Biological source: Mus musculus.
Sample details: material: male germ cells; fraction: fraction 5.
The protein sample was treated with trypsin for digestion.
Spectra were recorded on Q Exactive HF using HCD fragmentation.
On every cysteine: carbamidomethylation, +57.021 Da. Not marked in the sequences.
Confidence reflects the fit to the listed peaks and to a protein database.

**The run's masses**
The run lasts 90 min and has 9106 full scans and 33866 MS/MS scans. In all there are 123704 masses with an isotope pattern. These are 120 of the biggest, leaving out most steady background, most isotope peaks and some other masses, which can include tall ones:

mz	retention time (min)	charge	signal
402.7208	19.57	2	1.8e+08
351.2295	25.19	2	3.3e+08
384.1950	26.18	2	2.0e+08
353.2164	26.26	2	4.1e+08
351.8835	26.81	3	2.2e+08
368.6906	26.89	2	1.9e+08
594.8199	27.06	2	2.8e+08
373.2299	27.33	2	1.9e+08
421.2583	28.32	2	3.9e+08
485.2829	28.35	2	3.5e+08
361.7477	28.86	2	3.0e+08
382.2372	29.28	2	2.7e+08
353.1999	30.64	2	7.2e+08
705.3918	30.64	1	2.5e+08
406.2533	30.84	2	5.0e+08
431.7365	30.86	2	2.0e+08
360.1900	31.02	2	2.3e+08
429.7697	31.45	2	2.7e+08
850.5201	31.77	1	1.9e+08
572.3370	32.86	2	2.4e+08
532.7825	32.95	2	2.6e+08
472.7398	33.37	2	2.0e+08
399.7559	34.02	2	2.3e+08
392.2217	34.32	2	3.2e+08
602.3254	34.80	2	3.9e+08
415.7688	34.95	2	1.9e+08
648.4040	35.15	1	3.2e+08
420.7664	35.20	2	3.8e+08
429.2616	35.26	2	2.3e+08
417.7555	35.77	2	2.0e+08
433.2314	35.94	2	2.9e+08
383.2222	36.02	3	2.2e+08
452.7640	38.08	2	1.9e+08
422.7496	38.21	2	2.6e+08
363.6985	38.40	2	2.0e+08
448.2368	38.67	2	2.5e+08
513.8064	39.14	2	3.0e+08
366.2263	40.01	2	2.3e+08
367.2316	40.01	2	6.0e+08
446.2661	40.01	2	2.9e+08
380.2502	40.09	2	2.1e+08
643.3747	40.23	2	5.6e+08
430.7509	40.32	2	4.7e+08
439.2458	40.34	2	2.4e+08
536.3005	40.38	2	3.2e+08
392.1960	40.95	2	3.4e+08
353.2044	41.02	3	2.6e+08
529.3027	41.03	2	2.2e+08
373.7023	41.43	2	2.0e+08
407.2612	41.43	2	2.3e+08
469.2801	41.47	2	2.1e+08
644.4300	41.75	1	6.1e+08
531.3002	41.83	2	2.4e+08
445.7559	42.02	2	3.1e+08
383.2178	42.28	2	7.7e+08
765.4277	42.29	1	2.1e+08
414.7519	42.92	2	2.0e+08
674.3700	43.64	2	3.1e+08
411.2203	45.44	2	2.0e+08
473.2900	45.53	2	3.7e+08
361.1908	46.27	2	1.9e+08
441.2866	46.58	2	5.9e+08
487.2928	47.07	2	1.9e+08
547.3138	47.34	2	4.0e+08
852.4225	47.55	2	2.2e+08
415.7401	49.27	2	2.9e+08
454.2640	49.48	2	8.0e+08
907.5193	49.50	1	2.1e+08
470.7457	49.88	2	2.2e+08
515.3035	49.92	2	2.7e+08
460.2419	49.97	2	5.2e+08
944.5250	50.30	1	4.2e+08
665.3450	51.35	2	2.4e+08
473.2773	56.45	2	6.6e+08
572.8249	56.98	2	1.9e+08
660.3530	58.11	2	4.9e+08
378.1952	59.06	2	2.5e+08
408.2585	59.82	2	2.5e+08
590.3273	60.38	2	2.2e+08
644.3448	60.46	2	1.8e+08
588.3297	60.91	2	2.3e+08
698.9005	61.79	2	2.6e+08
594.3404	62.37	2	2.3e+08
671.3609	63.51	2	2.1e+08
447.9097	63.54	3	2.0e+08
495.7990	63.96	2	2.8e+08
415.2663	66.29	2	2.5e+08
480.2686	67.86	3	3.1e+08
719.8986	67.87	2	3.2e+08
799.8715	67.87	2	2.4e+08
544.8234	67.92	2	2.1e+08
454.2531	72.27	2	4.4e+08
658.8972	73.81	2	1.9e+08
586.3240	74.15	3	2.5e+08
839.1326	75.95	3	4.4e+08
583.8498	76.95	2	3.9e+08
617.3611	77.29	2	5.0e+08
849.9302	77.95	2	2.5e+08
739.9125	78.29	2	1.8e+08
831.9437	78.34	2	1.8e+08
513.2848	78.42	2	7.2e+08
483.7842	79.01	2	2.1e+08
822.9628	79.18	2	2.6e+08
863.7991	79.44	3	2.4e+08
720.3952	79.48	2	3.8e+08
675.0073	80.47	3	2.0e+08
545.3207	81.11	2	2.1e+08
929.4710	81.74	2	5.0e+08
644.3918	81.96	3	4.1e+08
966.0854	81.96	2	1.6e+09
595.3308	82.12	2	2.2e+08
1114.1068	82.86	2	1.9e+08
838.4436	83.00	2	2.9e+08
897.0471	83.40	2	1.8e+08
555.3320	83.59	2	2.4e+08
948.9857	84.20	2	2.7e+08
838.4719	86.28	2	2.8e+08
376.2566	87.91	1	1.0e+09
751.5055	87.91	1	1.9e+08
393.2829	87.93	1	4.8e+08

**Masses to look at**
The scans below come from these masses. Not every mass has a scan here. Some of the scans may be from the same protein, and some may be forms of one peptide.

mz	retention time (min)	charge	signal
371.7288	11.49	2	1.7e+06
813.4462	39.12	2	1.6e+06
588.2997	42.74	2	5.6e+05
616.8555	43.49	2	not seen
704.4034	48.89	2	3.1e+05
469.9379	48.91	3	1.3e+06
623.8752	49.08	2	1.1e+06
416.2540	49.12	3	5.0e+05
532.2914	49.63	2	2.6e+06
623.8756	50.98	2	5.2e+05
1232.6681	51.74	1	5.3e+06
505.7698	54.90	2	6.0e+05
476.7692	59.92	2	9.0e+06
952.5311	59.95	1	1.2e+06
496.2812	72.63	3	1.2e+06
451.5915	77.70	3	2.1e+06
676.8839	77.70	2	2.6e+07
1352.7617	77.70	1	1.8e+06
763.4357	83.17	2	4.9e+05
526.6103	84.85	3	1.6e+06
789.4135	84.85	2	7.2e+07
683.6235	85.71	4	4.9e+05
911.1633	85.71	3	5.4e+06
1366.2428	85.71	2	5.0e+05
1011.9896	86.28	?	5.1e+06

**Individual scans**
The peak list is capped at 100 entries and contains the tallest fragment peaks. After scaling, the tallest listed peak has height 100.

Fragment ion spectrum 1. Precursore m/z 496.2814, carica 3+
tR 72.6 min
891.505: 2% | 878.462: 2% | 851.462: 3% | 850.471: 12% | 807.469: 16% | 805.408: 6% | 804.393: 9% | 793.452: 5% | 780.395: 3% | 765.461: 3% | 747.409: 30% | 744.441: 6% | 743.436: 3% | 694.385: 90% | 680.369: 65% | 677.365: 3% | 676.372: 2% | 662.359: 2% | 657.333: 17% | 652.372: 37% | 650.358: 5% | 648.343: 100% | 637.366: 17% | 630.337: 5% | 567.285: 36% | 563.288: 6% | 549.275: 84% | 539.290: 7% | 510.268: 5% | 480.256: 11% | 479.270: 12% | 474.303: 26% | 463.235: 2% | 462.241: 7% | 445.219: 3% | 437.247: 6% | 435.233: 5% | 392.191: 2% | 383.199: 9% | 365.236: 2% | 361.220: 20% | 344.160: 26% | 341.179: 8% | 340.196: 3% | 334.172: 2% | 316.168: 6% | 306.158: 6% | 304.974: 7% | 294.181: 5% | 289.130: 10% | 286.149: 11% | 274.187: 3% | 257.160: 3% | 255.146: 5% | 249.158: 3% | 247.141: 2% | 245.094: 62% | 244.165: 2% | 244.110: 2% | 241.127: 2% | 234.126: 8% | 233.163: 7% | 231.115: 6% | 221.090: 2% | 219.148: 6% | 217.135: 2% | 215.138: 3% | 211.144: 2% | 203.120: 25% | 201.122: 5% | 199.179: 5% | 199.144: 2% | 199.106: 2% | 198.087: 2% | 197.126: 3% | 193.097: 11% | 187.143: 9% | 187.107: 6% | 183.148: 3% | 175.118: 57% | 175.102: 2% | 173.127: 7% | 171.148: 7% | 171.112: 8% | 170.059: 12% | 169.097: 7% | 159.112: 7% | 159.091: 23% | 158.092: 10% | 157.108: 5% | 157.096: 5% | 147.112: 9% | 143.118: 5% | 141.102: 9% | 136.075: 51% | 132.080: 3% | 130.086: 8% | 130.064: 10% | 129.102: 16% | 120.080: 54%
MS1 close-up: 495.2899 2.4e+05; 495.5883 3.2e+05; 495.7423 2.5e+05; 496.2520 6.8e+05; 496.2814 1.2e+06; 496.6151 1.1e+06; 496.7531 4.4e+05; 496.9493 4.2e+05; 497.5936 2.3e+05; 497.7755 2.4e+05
Fragment ions: 136.075 imm. Y | 143.118 int LG-CO | 157.108 y1-H2O | 158.092 y1-NH3 | 159.112 int SV-CO | 169.097 int SV-H2O | 171.112 int LG | 173.127 int SL-CO | 175.118 y1 | 187.107 int SV | 193.097 int GY-CO | 201.122 int SL | 221.090 int GY | 257.160 y2-NH3 | 274.187 y2 | 286.149 b2 | 334.172 int LGY | 361.220 y3 | 383.199 b3 | 462.241 b4-H2O | 463.235 b4-NH3 | 474.303 y4 | 480.256 b4 | 539.290 a5 | 549.275 b5-H2O | 567.285 b5 | 637.366 y5 | 648.343 b12-NH3++ | 652.372 a6 | 662.359 b6-H2O | 676.372 y6-H2O | 677.365 y6-NH3 | 680.369 b6 | 694.385 y6 | 765.461 a7 | 793.452 b7 | 807.469 y7 | 850.471 b8
Rank 1: REPPSLLGYLSVR (99%)

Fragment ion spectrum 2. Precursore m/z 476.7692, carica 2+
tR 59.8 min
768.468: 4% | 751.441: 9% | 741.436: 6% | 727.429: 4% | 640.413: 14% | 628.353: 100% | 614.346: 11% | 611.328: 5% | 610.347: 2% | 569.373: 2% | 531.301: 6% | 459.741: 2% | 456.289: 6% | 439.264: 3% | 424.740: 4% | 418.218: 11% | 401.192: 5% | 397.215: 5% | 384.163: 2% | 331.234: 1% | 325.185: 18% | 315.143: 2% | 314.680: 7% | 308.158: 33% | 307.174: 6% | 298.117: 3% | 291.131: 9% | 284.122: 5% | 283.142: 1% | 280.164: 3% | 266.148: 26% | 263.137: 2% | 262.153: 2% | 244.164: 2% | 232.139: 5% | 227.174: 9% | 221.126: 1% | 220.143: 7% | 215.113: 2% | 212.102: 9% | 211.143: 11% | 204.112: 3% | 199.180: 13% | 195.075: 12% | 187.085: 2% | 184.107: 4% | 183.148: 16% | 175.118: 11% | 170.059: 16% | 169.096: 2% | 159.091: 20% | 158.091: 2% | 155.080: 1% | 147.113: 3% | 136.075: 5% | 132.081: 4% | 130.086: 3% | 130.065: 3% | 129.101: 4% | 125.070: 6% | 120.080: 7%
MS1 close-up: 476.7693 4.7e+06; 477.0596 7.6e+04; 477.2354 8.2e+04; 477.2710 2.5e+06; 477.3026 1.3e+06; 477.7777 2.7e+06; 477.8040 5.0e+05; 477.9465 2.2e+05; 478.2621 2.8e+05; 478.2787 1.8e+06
Fragment ions: 158.091 y1-NH3 | 159.091 imm. W | 175.118 y1 | 183.148 int PI-CO | 184.107 a2 | 195.075 b2-NH3 | 211.143 int PI | 212.102 b2 | 215.113 y2-NH3 | 232.139 y2 | 307.174 b3-H2O | 308.158 b3-NH3 | 314.680 y5++ | 325.185 b3 | 401.192 y3-NH3 | 418.218 y3 | 531.301 y4 | 611.328 y5-NH3 | 628.353 y5 | 741.436 y6
Rank 1: NPIPLWGR (99%)

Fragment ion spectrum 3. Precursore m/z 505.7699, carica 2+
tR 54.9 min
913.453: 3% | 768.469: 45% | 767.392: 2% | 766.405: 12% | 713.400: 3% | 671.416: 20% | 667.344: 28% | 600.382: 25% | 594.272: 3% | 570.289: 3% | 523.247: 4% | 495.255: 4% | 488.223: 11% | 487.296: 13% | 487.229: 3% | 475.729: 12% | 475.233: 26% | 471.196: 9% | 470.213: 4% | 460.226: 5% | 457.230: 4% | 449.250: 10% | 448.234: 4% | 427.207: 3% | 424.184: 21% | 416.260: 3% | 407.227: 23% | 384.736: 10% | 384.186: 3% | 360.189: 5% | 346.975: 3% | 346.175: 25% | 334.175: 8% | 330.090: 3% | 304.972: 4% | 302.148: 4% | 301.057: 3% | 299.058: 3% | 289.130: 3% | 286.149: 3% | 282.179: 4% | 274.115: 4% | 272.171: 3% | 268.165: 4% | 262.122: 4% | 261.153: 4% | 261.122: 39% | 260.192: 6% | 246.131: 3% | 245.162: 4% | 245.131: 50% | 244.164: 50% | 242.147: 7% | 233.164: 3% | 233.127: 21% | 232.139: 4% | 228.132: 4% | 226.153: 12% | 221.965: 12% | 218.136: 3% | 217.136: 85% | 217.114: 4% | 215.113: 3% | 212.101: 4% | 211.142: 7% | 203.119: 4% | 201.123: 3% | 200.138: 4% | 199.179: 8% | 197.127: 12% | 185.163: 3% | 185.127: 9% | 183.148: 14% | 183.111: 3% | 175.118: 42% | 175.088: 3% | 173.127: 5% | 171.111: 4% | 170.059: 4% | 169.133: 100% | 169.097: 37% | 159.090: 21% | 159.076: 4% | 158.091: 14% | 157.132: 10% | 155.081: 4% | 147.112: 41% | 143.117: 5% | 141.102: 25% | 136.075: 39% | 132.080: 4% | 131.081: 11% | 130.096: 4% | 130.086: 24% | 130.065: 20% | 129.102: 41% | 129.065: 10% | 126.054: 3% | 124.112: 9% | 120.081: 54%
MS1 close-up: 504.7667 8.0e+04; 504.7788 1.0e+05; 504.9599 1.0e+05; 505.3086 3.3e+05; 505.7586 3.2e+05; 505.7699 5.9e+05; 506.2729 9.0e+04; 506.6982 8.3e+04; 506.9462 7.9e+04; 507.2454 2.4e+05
Fragment ions: 129.102 y1-H2O | 130.086 y1-NH3 | 136.075 imm. Y | 147.112 y1 | 217.136 a2 | 226.153 y2-H2O | 244.164 y2 | 245.131 b2 | 334.175 y5++ | 360.189 int VPY | 407.227 y3 | 424.184 int PYY | 570.289 y4 | 667.344 y5 | 766.405 y6
Rank 1: LMVPYYPK (99%)

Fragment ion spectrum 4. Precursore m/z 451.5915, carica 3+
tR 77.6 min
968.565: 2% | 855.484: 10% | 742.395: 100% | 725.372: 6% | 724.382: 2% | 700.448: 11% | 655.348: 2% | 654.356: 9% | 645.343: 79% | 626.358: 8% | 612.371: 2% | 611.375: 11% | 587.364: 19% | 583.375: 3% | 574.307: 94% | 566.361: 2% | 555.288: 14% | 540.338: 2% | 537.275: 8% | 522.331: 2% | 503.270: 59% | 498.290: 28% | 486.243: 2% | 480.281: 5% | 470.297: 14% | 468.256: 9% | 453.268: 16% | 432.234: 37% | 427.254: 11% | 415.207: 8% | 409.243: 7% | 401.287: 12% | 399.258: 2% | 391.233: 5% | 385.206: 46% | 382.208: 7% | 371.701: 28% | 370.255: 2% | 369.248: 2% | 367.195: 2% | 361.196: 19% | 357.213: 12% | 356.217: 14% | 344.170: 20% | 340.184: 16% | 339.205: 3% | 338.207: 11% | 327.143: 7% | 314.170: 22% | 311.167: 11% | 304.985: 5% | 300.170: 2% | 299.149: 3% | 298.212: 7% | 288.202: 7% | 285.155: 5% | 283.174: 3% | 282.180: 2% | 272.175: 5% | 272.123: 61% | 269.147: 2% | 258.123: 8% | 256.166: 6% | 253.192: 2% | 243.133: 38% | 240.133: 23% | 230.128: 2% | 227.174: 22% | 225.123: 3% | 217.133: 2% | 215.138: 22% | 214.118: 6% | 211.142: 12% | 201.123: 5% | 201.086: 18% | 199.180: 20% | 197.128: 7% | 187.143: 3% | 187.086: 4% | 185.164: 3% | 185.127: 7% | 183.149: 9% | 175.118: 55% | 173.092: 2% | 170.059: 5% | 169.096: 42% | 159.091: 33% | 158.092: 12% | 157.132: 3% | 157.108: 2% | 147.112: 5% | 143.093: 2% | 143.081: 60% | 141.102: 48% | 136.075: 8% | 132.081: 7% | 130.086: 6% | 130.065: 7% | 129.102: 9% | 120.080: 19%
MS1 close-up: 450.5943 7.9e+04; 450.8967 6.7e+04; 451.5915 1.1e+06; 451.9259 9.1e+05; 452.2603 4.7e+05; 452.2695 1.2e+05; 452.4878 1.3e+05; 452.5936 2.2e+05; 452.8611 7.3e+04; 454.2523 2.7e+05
Fragment ions: 141.102 int PA-CO | 143.081 b2 | 157.108 y1-H2O | 158.092 y1-NH3 | 159.091 imm. W | 169.096 int PA | 173.092 int AE-CO | 175.118 y1 | 183.149 int LP-CO | 199.180 int LL-CO | 201.086 int AE | 211.142 int LP | 214.118 int AAA | 215.138 int EL-CO | 225.123 int EL-H2O | 227.174 int LL | 230.128 int AW-CO | 240.133 int PAA | 243.133 int EL | 258.123 int AW | 272.123 b3 | 282.180 int LPA | 285.155 int AAAA | 311.167 int PAAA | 314.170 int AEL | 338.207 int ELL-H2O | 344.170 y2-NH3 | 356.217 int ELL | 357.213 a4 | 361.196 y2 | 367.195 b4-H2O | 371.701 y7++ | 382.208 int PAAAA | 385.206 b4 | 415.207 y3-NH3 | 427.254 int AELL | 432.234 y3 | 470.297 a5 | 480.281 b5-H2O | 486.243 y4-NH3 | 498.290 b5 | 503.270 y4 | 574.307 y5 | 583.375 a6 | 611.375 b6 | 645.343 y6 | 725.372 y7-NH3 | 742.395 y7 | 855.484 y8 | 968.565 y9
Rank 1: AAELLLPAAAAWR (99%)

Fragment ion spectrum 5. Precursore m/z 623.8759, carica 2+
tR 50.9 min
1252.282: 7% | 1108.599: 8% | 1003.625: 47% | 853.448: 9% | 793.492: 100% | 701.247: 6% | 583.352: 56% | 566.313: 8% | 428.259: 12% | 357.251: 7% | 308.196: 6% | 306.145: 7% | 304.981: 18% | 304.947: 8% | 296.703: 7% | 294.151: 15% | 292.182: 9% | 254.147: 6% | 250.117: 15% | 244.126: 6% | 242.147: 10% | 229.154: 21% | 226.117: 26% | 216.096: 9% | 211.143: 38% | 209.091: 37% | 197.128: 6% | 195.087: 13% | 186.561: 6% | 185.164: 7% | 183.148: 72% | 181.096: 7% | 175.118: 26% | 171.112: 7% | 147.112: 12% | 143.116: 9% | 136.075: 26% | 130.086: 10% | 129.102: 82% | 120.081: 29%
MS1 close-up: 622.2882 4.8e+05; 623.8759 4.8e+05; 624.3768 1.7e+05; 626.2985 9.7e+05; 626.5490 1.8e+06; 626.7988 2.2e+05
Fragment ions: 175.118 y1 | 226.117 b2-H2O | 244.126 b2 | 292.182 y5++ | 308.196 int PLP | 583.352 y5 | 793.492 y7 | 1003.625 y9
Rank 1: DKPLPIPPTLR (90%)

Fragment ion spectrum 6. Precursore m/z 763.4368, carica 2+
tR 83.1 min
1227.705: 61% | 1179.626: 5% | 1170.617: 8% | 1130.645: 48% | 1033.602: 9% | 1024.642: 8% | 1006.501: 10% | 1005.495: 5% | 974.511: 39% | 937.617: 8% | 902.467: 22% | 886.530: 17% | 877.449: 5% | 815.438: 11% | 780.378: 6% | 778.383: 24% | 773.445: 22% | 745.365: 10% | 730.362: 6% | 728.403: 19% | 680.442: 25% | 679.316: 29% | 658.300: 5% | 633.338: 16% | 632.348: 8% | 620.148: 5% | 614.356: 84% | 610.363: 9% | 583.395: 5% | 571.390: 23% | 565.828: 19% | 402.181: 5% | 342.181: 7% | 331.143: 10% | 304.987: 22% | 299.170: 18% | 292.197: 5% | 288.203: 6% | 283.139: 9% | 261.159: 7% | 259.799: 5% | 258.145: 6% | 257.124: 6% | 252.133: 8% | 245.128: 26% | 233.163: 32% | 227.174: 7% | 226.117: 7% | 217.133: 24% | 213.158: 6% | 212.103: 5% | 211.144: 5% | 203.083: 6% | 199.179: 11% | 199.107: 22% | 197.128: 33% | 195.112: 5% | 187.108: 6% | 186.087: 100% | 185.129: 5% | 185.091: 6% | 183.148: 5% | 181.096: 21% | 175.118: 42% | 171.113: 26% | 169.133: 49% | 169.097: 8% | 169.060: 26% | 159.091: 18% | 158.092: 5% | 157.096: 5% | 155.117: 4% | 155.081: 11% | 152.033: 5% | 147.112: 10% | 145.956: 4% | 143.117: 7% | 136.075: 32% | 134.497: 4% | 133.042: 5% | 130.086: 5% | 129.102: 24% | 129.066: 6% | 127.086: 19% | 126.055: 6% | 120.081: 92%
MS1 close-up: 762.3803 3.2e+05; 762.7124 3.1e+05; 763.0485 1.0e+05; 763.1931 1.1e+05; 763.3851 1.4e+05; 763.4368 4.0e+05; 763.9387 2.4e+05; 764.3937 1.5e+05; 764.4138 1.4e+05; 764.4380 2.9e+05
Fragment ions: 120.081 imm. F | 158.092 a2 | 169.060 b2-NH3 | 175.118 y1 | 186.087 b2 | 288.203 y2 | 299.170 b3 | 342.181 int PPF | 565.828 y10++ | 571.390 y5 | 614.356 y11++ | 773.445 y7 | 886.530 y8 | 1033.602 y9 | 1130.645 y10 | 1227.705 y11
Rank 1: GQLPPFISDALVLR (99%)

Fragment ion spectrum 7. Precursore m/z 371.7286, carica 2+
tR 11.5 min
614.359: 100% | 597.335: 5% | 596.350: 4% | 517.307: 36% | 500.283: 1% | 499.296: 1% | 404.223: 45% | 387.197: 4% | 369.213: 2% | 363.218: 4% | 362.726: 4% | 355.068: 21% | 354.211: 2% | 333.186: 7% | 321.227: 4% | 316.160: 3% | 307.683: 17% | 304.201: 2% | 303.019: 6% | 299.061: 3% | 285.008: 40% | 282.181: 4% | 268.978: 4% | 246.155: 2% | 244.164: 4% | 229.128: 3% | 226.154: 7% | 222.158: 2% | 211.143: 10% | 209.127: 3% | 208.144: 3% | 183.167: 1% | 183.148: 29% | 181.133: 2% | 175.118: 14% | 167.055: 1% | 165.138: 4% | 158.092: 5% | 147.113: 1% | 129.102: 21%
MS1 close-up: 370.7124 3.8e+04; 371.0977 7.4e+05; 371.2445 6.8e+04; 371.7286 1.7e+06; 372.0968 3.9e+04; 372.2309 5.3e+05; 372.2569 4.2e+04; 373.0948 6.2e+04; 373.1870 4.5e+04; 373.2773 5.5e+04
Fragment ions: 158.092 y1-NH3 | 175.118 y1 | 183.148 int PI-CO | 208.144 b2-H2O | 209.127 b2-NH3 | 211.143 int PI | 226.154 b2 | 229.128 y2-NH3 | 246.155 y2 | 282.181 int PIA | 307.683 y6++ | 316.160 y3-NH3 | 321.227 b3-H2O | 333.186 y3 | 362.726 parent-H2O++ | 363.218 parent-NH3++ | 369.213 int PIAS | 387.197 y4-NH3 | 404.223 y4 | 499.296 y5-H2O | 500.283 y5-NH3 | 517.307 y5 | 596.350 y6-H2O | 597.335 y6-NH3 | 614.359 y6
Rank 1: KPIASAR (99%)

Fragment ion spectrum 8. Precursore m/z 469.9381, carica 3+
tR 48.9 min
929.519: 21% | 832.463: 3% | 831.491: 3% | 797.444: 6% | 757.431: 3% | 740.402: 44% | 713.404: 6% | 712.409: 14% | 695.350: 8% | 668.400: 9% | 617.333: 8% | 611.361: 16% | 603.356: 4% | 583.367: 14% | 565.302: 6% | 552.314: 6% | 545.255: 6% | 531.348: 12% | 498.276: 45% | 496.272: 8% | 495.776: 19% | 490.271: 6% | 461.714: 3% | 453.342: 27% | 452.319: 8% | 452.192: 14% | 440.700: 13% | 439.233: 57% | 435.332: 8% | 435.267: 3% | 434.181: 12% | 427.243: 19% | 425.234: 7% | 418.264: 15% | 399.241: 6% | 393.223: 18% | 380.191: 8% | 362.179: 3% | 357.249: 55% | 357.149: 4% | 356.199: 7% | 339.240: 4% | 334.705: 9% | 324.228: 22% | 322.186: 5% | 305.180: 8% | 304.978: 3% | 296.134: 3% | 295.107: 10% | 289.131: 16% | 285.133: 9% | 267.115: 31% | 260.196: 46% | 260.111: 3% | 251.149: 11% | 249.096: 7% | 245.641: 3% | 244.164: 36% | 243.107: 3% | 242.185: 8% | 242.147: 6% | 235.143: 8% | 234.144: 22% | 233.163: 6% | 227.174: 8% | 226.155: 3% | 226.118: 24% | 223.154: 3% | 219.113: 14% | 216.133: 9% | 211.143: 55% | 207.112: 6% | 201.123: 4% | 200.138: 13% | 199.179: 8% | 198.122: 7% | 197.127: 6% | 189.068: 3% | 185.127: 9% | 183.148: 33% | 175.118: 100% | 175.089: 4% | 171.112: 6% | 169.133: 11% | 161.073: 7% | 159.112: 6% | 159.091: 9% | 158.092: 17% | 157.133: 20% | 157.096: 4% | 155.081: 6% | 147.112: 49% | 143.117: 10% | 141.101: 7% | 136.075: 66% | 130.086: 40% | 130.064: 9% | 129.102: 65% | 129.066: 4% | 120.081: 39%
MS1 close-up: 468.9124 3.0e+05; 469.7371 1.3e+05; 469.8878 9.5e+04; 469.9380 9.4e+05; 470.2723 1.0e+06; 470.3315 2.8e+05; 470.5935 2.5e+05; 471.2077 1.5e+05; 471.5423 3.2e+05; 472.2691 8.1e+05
Fragment ions: 129.102 y1-H2O | 130.086 y1-NH3 | 147.112 y1 | 201.123 y4-NH3++ | 216.133 y2-H2O | 234.144 y2 | 305.180 y3 | 334.705 y6++ | 356.199 b4 | 362.179 int LEH-H2O | 380.191 int LEH | 399.241 a5 | 418.264 y4 | 427.243 b5 | 435.267 int HLLA | 439.233 b9++ | 495.776 b10++ | 498.276 b6 | 531.348 y5 | 552.314 b11++ | 583.367 a7 | 611.361 b7 | 668.400 y6 | 712.409 a8 | 740.402 b8 | 797.444 y7
Rank 1: RAGAAALEHLLASK (99%)

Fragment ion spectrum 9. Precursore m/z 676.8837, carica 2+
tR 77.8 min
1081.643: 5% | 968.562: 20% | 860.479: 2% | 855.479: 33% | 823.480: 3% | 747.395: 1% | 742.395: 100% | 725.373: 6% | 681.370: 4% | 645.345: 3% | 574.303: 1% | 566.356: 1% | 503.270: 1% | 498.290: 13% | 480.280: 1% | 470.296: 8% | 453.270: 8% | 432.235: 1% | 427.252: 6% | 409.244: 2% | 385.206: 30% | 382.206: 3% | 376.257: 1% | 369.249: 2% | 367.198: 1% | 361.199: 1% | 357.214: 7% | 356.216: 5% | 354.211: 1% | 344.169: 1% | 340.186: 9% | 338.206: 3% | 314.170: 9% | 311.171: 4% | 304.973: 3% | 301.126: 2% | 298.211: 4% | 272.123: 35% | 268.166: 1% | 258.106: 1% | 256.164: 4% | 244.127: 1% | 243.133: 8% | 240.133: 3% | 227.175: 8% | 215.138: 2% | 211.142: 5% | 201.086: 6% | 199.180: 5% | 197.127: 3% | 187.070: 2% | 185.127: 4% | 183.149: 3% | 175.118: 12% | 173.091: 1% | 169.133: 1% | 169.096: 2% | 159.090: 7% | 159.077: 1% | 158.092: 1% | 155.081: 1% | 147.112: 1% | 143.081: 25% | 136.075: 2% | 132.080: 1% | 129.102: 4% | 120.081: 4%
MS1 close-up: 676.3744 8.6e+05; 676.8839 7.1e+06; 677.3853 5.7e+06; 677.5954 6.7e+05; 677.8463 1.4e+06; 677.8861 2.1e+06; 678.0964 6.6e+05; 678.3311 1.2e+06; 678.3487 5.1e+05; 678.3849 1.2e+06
Same neutral mass as scan 4, in a different charge state and at about the same time. The peaks in common include scan 4's y2, y3, y4, y5, y6, y7, y8 and y9.
Fragment ions: 143.081 b2 | 158.092 y1-NH3 | 159.090 imm. W | 169.096 int PA | 173.091 int AE-CO | 175.118 y1 | 183.149 int LP-CO | 199.180 int LL-CO | 201.086 int AE | 211.142 int LP | 215.138 int EL-CO | 227.175 int LL | 240.133 int PAA | 243.133 int EL | 244.127 a3 | 272.123 b3 | 311.171 int PAAA | 314.170 int AEL | 338.206 int ELL-H2O | 344.169 y2-NH3 | 356.216 int ELL | 357.214 a4 | 361.199 y2 | 367.198 b4-H2O | 382.206 int PAAAA | 385.206 b4 | 427.252 int AELL | 432.235 y3 | 470.296 a5 | 480.280 b5-H2O | 498.290 b5 | 503.270 y4 | 574.303 y5 | 645.345 y6 | 725.373 y7-NH3 | 742.395 y7 | 855.479 y8 | 968.562 y9 | 1081.643 y10
Rank 1: AAELLLPAAAAWR (99%)

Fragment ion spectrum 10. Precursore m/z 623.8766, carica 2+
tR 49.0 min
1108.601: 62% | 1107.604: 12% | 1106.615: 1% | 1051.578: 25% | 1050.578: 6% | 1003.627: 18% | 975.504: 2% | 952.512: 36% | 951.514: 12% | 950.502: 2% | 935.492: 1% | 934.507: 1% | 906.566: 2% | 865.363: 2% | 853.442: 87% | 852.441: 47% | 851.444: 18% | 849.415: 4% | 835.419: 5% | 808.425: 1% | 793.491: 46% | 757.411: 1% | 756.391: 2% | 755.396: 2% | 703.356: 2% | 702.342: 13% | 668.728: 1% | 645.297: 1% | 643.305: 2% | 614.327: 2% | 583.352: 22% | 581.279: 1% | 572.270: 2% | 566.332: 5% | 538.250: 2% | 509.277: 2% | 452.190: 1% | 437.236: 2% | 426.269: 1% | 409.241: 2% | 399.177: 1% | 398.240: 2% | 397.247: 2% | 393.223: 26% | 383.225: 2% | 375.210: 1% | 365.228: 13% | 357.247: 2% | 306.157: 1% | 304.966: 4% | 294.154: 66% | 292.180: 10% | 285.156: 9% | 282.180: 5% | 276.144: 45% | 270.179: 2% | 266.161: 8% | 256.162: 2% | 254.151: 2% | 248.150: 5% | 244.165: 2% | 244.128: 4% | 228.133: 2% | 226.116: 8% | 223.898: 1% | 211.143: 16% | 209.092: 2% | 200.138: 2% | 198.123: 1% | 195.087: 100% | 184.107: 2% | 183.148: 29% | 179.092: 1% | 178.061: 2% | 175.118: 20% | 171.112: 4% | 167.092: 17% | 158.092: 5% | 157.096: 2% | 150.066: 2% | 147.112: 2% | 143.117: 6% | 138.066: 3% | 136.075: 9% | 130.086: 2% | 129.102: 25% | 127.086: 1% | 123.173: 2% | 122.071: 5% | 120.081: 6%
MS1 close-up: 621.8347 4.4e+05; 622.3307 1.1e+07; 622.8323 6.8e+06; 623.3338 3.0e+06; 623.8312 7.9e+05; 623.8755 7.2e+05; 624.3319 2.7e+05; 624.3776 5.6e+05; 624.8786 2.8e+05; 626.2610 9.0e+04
Same precursor as scan 5, but 2 min earlier. The peaks in common include that scan's b2, y1, y5, y5++, y7 and y9.
Fragment ions: 158.092 y1-NH3 | 175.118 y1 | 226.116 b2-H2O | 244.128 b2 | 292.180 y5++ | 397.247 y7++ | 437.236 b4-NH3 | 566.332 y5-NH3 | 583.352 y5 | 793.491 y7 | 906.566 y8 | 1003.627 y9
Rank 1: DKPLPIPPTLR (95%)
Likely also present: HGVVPLATYMR [z=2] - 195.087 b2 | 294.154 b3 | 306.157 y2 | 393.223 b4 | 851.444 y7 | 950.502 y8

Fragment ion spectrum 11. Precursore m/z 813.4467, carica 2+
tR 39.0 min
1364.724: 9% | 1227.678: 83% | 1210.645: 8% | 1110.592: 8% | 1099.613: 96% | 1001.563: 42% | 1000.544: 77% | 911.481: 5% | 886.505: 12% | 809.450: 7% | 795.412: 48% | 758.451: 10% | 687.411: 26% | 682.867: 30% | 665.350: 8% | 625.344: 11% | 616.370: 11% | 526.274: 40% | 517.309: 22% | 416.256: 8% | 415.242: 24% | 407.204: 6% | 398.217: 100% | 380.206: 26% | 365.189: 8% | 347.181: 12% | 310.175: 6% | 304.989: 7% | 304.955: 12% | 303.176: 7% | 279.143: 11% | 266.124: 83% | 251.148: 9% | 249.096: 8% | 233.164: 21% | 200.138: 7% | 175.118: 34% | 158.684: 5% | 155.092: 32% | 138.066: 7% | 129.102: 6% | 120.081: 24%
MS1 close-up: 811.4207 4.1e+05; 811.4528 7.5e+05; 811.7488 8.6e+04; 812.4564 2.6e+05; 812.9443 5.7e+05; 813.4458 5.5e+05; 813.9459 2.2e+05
Fragment ions: 120.081 imm. F | 175.118 y1 | 233.164 a2 | 251.148 int IH | 266.124 int HQ | 303.176 y2 | 365.189 int HQV | 380.206 b3-H2O | 398.217 b3 | 416.256 y3 | 517.309 y4 | 526.274 b4 | 616.370 y5 | 625.344 b5 | 682.867 y12++ | 687.411 y6 | 758.451 y7 | 886.505 y8 | 1000.544 y9 | 1099.613 y10 | 1210.645 y11-NH3 | 1227.678 y11 | 1364.724 y12
Rank 1: FIHQVNQAAVTIQR picked at isotope +1 (99%)

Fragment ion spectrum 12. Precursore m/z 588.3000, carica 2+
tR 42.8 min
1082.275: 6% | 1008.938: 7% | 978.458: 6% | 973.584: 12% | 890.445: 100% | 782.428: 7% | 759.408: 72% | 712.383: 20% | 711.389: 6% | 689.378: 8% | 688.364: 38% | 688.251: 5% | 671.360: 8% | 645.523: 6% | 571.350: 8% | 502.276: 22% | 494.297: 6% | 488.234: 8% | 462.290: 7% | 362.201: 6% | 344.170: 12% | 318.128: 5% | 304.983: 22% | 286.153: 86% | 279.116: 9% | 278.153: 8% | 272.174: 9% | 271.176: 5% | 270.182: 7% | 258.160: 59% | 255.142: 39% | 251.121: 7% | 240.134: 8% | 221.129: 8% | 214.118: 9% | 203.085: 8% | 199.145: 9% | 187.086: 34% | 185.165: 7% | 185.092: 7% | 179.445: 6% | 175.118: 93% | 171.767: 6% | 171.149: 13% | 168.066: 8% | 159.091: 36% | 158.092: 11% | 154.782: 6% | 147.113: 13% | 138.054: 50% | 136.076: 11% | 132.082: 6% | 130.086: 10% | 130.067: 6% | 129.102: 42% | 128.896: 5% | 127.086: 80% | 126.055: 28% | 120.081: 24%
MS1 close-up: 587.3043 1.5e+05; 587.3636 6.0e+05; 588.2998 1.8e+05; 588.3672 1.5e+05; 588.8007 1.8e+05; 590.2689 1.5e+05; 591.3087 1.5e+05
Fragment ions: 158.092 y1-NH3 | 159.091 imm. W | 175.118 y1 | 203.085 int MA | 258.160 a2 | 286.153 b2 | 318.128 int WM | 488.234 b4 | 502.276 y5 | 688.364 y7 | 759.408 y8 | 890.445 y9
Rank 1: VWMAVSGAQAR (99%)

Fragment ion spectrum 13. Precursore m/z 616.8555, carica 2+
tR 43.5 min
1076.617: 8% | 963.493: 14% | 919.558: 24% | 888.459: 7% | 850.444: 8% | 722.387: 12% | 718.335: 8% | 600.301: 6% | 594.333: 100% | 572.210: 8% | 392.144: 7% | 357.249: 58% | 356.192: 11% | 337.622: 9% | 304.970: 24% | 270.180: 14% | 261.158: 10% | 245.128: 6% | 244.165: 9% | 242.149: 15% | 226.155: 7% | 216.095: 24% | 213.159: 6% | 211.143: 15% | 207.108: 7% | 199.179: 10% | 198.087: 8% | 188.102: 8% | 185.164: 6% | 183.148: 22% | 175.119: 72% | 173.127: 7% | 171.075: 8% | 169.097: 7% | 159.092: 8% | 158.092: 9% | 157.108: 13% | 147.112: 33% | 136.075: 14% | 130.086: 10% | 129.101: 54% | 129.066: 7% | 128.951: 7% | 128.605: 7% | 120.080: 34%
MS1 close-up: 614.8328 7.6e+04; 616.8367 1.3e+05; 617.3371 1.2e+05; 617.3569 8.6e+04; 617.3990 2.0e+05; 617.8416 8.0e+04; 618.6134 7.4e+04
Fragment ions: 129.101 a2 | 157.108 y1-H2O | 158.092 y1-NH3 | 175.119 y1 | 270.180 b3 | 594.333 y6 | 722.387 y7 | 850.444 y8 | 1076.617 y10
Rank 1: VGLLQQPPAPGR (99%)

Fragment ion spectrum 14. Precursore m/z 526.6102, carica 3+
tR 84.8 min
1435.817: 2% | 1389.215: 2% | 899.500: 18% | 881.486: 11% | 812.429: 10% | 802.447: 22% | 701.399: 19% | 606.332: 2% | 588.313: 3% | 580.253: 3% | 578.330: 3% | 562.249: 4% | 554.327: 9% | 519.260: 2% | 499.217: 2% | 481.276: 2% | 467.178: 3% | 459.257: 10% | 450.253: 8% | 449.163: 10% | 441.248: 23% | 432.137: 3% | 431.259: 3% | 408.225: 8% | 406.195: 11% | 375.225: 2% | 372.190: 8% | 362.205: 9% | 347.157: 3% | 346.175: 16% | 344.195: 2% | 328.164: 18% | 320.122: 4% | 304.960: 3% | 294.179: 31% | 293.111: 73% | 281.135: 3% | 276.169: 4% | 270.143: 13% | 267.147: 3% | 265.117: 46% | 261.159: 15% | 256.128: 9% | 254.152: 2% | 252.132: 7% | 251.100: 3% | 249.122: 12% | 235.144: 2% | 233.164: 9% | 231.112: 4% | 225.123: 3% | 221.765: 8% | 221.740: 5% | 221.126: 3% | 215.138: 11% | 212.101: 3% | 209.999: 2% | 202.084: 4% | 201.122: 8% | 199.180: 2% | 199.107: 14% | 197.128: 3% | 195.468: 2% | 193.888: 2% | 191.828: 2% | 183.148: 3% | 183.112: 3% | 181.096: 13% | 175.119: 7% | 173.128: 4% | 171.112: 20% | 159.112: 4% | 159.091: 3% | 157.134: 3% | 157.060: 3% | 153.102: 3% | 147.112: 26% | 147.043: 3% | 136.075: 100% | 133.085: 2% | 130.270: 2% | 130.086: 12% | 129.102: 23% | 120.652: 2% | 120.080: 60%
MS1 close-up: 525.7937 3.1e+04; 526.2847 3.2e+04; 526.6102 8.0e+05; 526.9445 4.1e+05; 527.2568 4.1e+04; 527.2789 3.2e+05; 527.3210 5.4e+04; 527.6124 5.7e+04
Fragment ions: 120.080 imm. F | 129.102 y1-H2O | 130.086 y1-NH3 | 136.075 imm. Y | 147.112 y1 | 171.112 int PT-CO | 173.128 int IS-CO | 181.096 int PT-H2O | 183.112 int IS-H2O | 197.128 int VP | 199.107 int PT | 201.122 int IS | 221.126 y3++ | 231.112 int TF-H2O | 233.164 int FL-CO | 249.122 int TF | 261.159 int FL | 265.117 a2 | 276.169 y2-H2O | 293.111 b2 | 294.179 y2 | 328.164 int PTF-H2O | 344.195 int TFL-H2O | 346.175 int PTF | 362.205 int TFL | 406.195 b3 | 408.225 int FLF | 441.248 y3 | 450.253 y7++ | 459.257 int PTFL | 554.327 y4 | 562.249 b5-H2O | 580.253 b5 | 701.399 y5 | 802.447 y6 | 881.486 y7-H2O | 899.500 y7
Rank 1: YEISSVPTFLFFK (99%)

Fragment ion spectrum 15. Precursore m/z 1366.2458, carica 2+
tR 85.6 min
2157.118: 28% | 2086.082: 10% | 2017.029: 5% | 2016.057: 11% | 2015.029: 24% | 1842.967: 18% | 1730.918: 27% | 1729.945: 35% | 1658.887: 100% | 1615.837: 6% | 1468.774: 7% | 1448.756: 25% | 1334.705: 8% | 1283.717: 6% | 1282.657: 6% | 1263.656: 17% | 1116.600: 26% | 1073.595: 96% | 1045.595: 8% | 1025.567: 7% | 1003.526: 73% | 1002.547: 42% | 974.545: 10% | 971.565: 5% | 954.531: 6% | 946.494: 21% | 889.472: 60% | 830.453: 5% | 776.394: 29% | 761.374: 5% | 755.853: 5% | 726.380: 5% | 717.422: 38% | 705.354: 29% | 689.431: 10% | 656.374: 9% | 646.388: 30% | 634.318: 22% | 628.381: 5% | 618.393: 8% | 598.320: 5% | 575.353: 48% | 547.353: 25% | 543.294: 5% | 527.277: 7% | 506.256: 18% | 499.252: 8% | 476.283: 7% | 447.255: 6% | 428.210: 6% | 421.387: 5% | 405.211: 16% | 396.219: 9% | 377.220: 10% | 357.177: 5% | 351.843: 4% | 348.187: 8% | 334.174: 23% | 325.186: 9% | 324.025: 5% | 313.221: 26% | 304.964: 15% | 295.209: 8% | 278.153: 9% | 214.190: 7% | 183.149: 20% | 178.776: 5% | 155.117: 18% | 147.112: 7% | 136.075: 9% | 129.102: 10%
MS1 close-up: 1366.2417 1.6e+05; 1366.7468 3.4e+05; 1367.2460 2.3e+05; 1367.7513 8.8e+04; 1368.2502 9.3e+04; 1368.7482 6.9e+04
Fragment ions: 129.102 y1-H2O | 136.075 imm. Y | 147.112 y1 | 214.190 a2 | 278.153 y2 | 295.209 b3-H2O | 313.221 b3 | 325.186 int PIN | 334.174 int AYV | 348.187 int LAY | 357.177 int QEV | 377.220 y3 | 396.219 int APIN | 405.211 int AYVA | 428.210 int AQEV | 447.255 int LAYV | 476.283 b4 | 506.256 y4 | 547.353 a5 | 575.353 b5 | 618.393 a6 | 628.381 b6-H2O | 634.318 y5 | 646.388 b6 | 656.374 int PINAFI | 689.431 a7 | 705.354 y6 | 717.422 b7 | 776.394 y7 | 889.472 b9 | 946.494 y9 | 1002.547 b10 | 1003.526 y10 | 1045.595 a11 | 1073.595 b11 | 1116.600 y11 | 1263.656 y12 | 1283.717 b13 | 1334.705 y13 | 1448.756 y14 | 1658.887 y16 | 1729.945 y17 | 2015.029 y20 | 2086.082 y21 | 2157.118 y22
Rank 1: KLAYVAAGDLAPINAFIGGLAAQEVMK (90%)

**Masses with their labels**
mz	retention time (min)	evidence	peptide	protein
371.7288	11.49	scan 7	KPIASAR	Hp1bp3
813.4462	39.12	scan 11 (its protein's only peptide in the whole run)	FIHQVNQAAVTIQR picked at isotope +1	Cep131 (rests on one peptide)
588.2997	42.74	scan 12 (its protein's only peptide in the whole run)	VWMAVSGAQAR	Grtp1 (rests on one peptide)
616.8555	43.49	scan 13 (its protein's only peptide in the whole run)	VGLLQQPPAPGR	E2f3 (rests on one peptide)
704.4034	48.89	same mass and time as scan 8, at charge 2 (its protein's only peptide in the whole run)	RAGAAALEHLLASK	Cep131 (rests on one peptide)
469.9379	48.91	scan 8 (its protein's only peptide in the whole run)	RAGAAALEHLLASK	Cep131 (rests on one peptide)
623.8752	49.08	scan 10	DKPLPIPPTLR	Cbl
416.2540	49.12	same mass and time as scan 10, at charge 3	DKPLPIPPTLR	Cbl
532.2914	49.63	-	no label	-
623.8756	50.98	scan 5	DKPLPIPPTLR	Cbl
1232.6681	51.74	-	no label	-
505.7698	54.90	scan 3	LMVPYYPK	Stk31
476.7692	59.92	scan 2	NPIPLWGR	Stk31
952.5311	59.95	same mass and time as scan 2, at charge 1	NPIPLWGR	Stk31
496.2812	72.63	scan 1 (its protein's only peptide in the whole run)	REPPSLLGYLSVR	Znf219 (rests on one peptide)
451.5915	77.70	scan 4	AAELLLPAAAAWR	QNG1
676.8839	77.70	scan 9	AAELLLPAAAAWR	QNG1
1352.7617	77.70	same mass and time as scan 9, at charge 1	AAELLLPAAAAWR	QNG1
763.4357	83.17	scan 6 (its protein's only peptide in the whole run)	GQLPPFISDALVLR	Aste1 (rests on one peptide)
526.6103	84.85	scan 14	YEISSVPTFLFFK	Glrx3
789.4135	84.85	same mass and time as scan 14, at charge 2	YEISSVPTFLFFK	Glrx3
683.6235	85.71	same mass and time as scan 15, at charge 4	KLAYVAAGDLAPINAFIGGLAAQEVMK	Uba1
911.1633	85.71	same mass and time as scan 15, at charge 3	KLAYVAAGDLAPINAFIGGLAAQEVMK	Uba1
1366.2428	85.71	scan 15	KLAYVAAGDLAPINAFIGGLAAQEVMK	Uba1
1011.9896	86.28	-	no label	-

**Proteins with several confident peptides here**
- Scans 2 and 3: 2 peptides of Serine/threonine-protein kinase 31 (Stk31, Q99MW1). These scans cover residues 238-245 and 808-815 of its 1018 residues.
- Scans 8 and 11: 2 peptides of Centrosomal protein of 131 kDa (Cep131, Q62036). These scans cover residues 258-271 and 281-294 of its 1060 residues.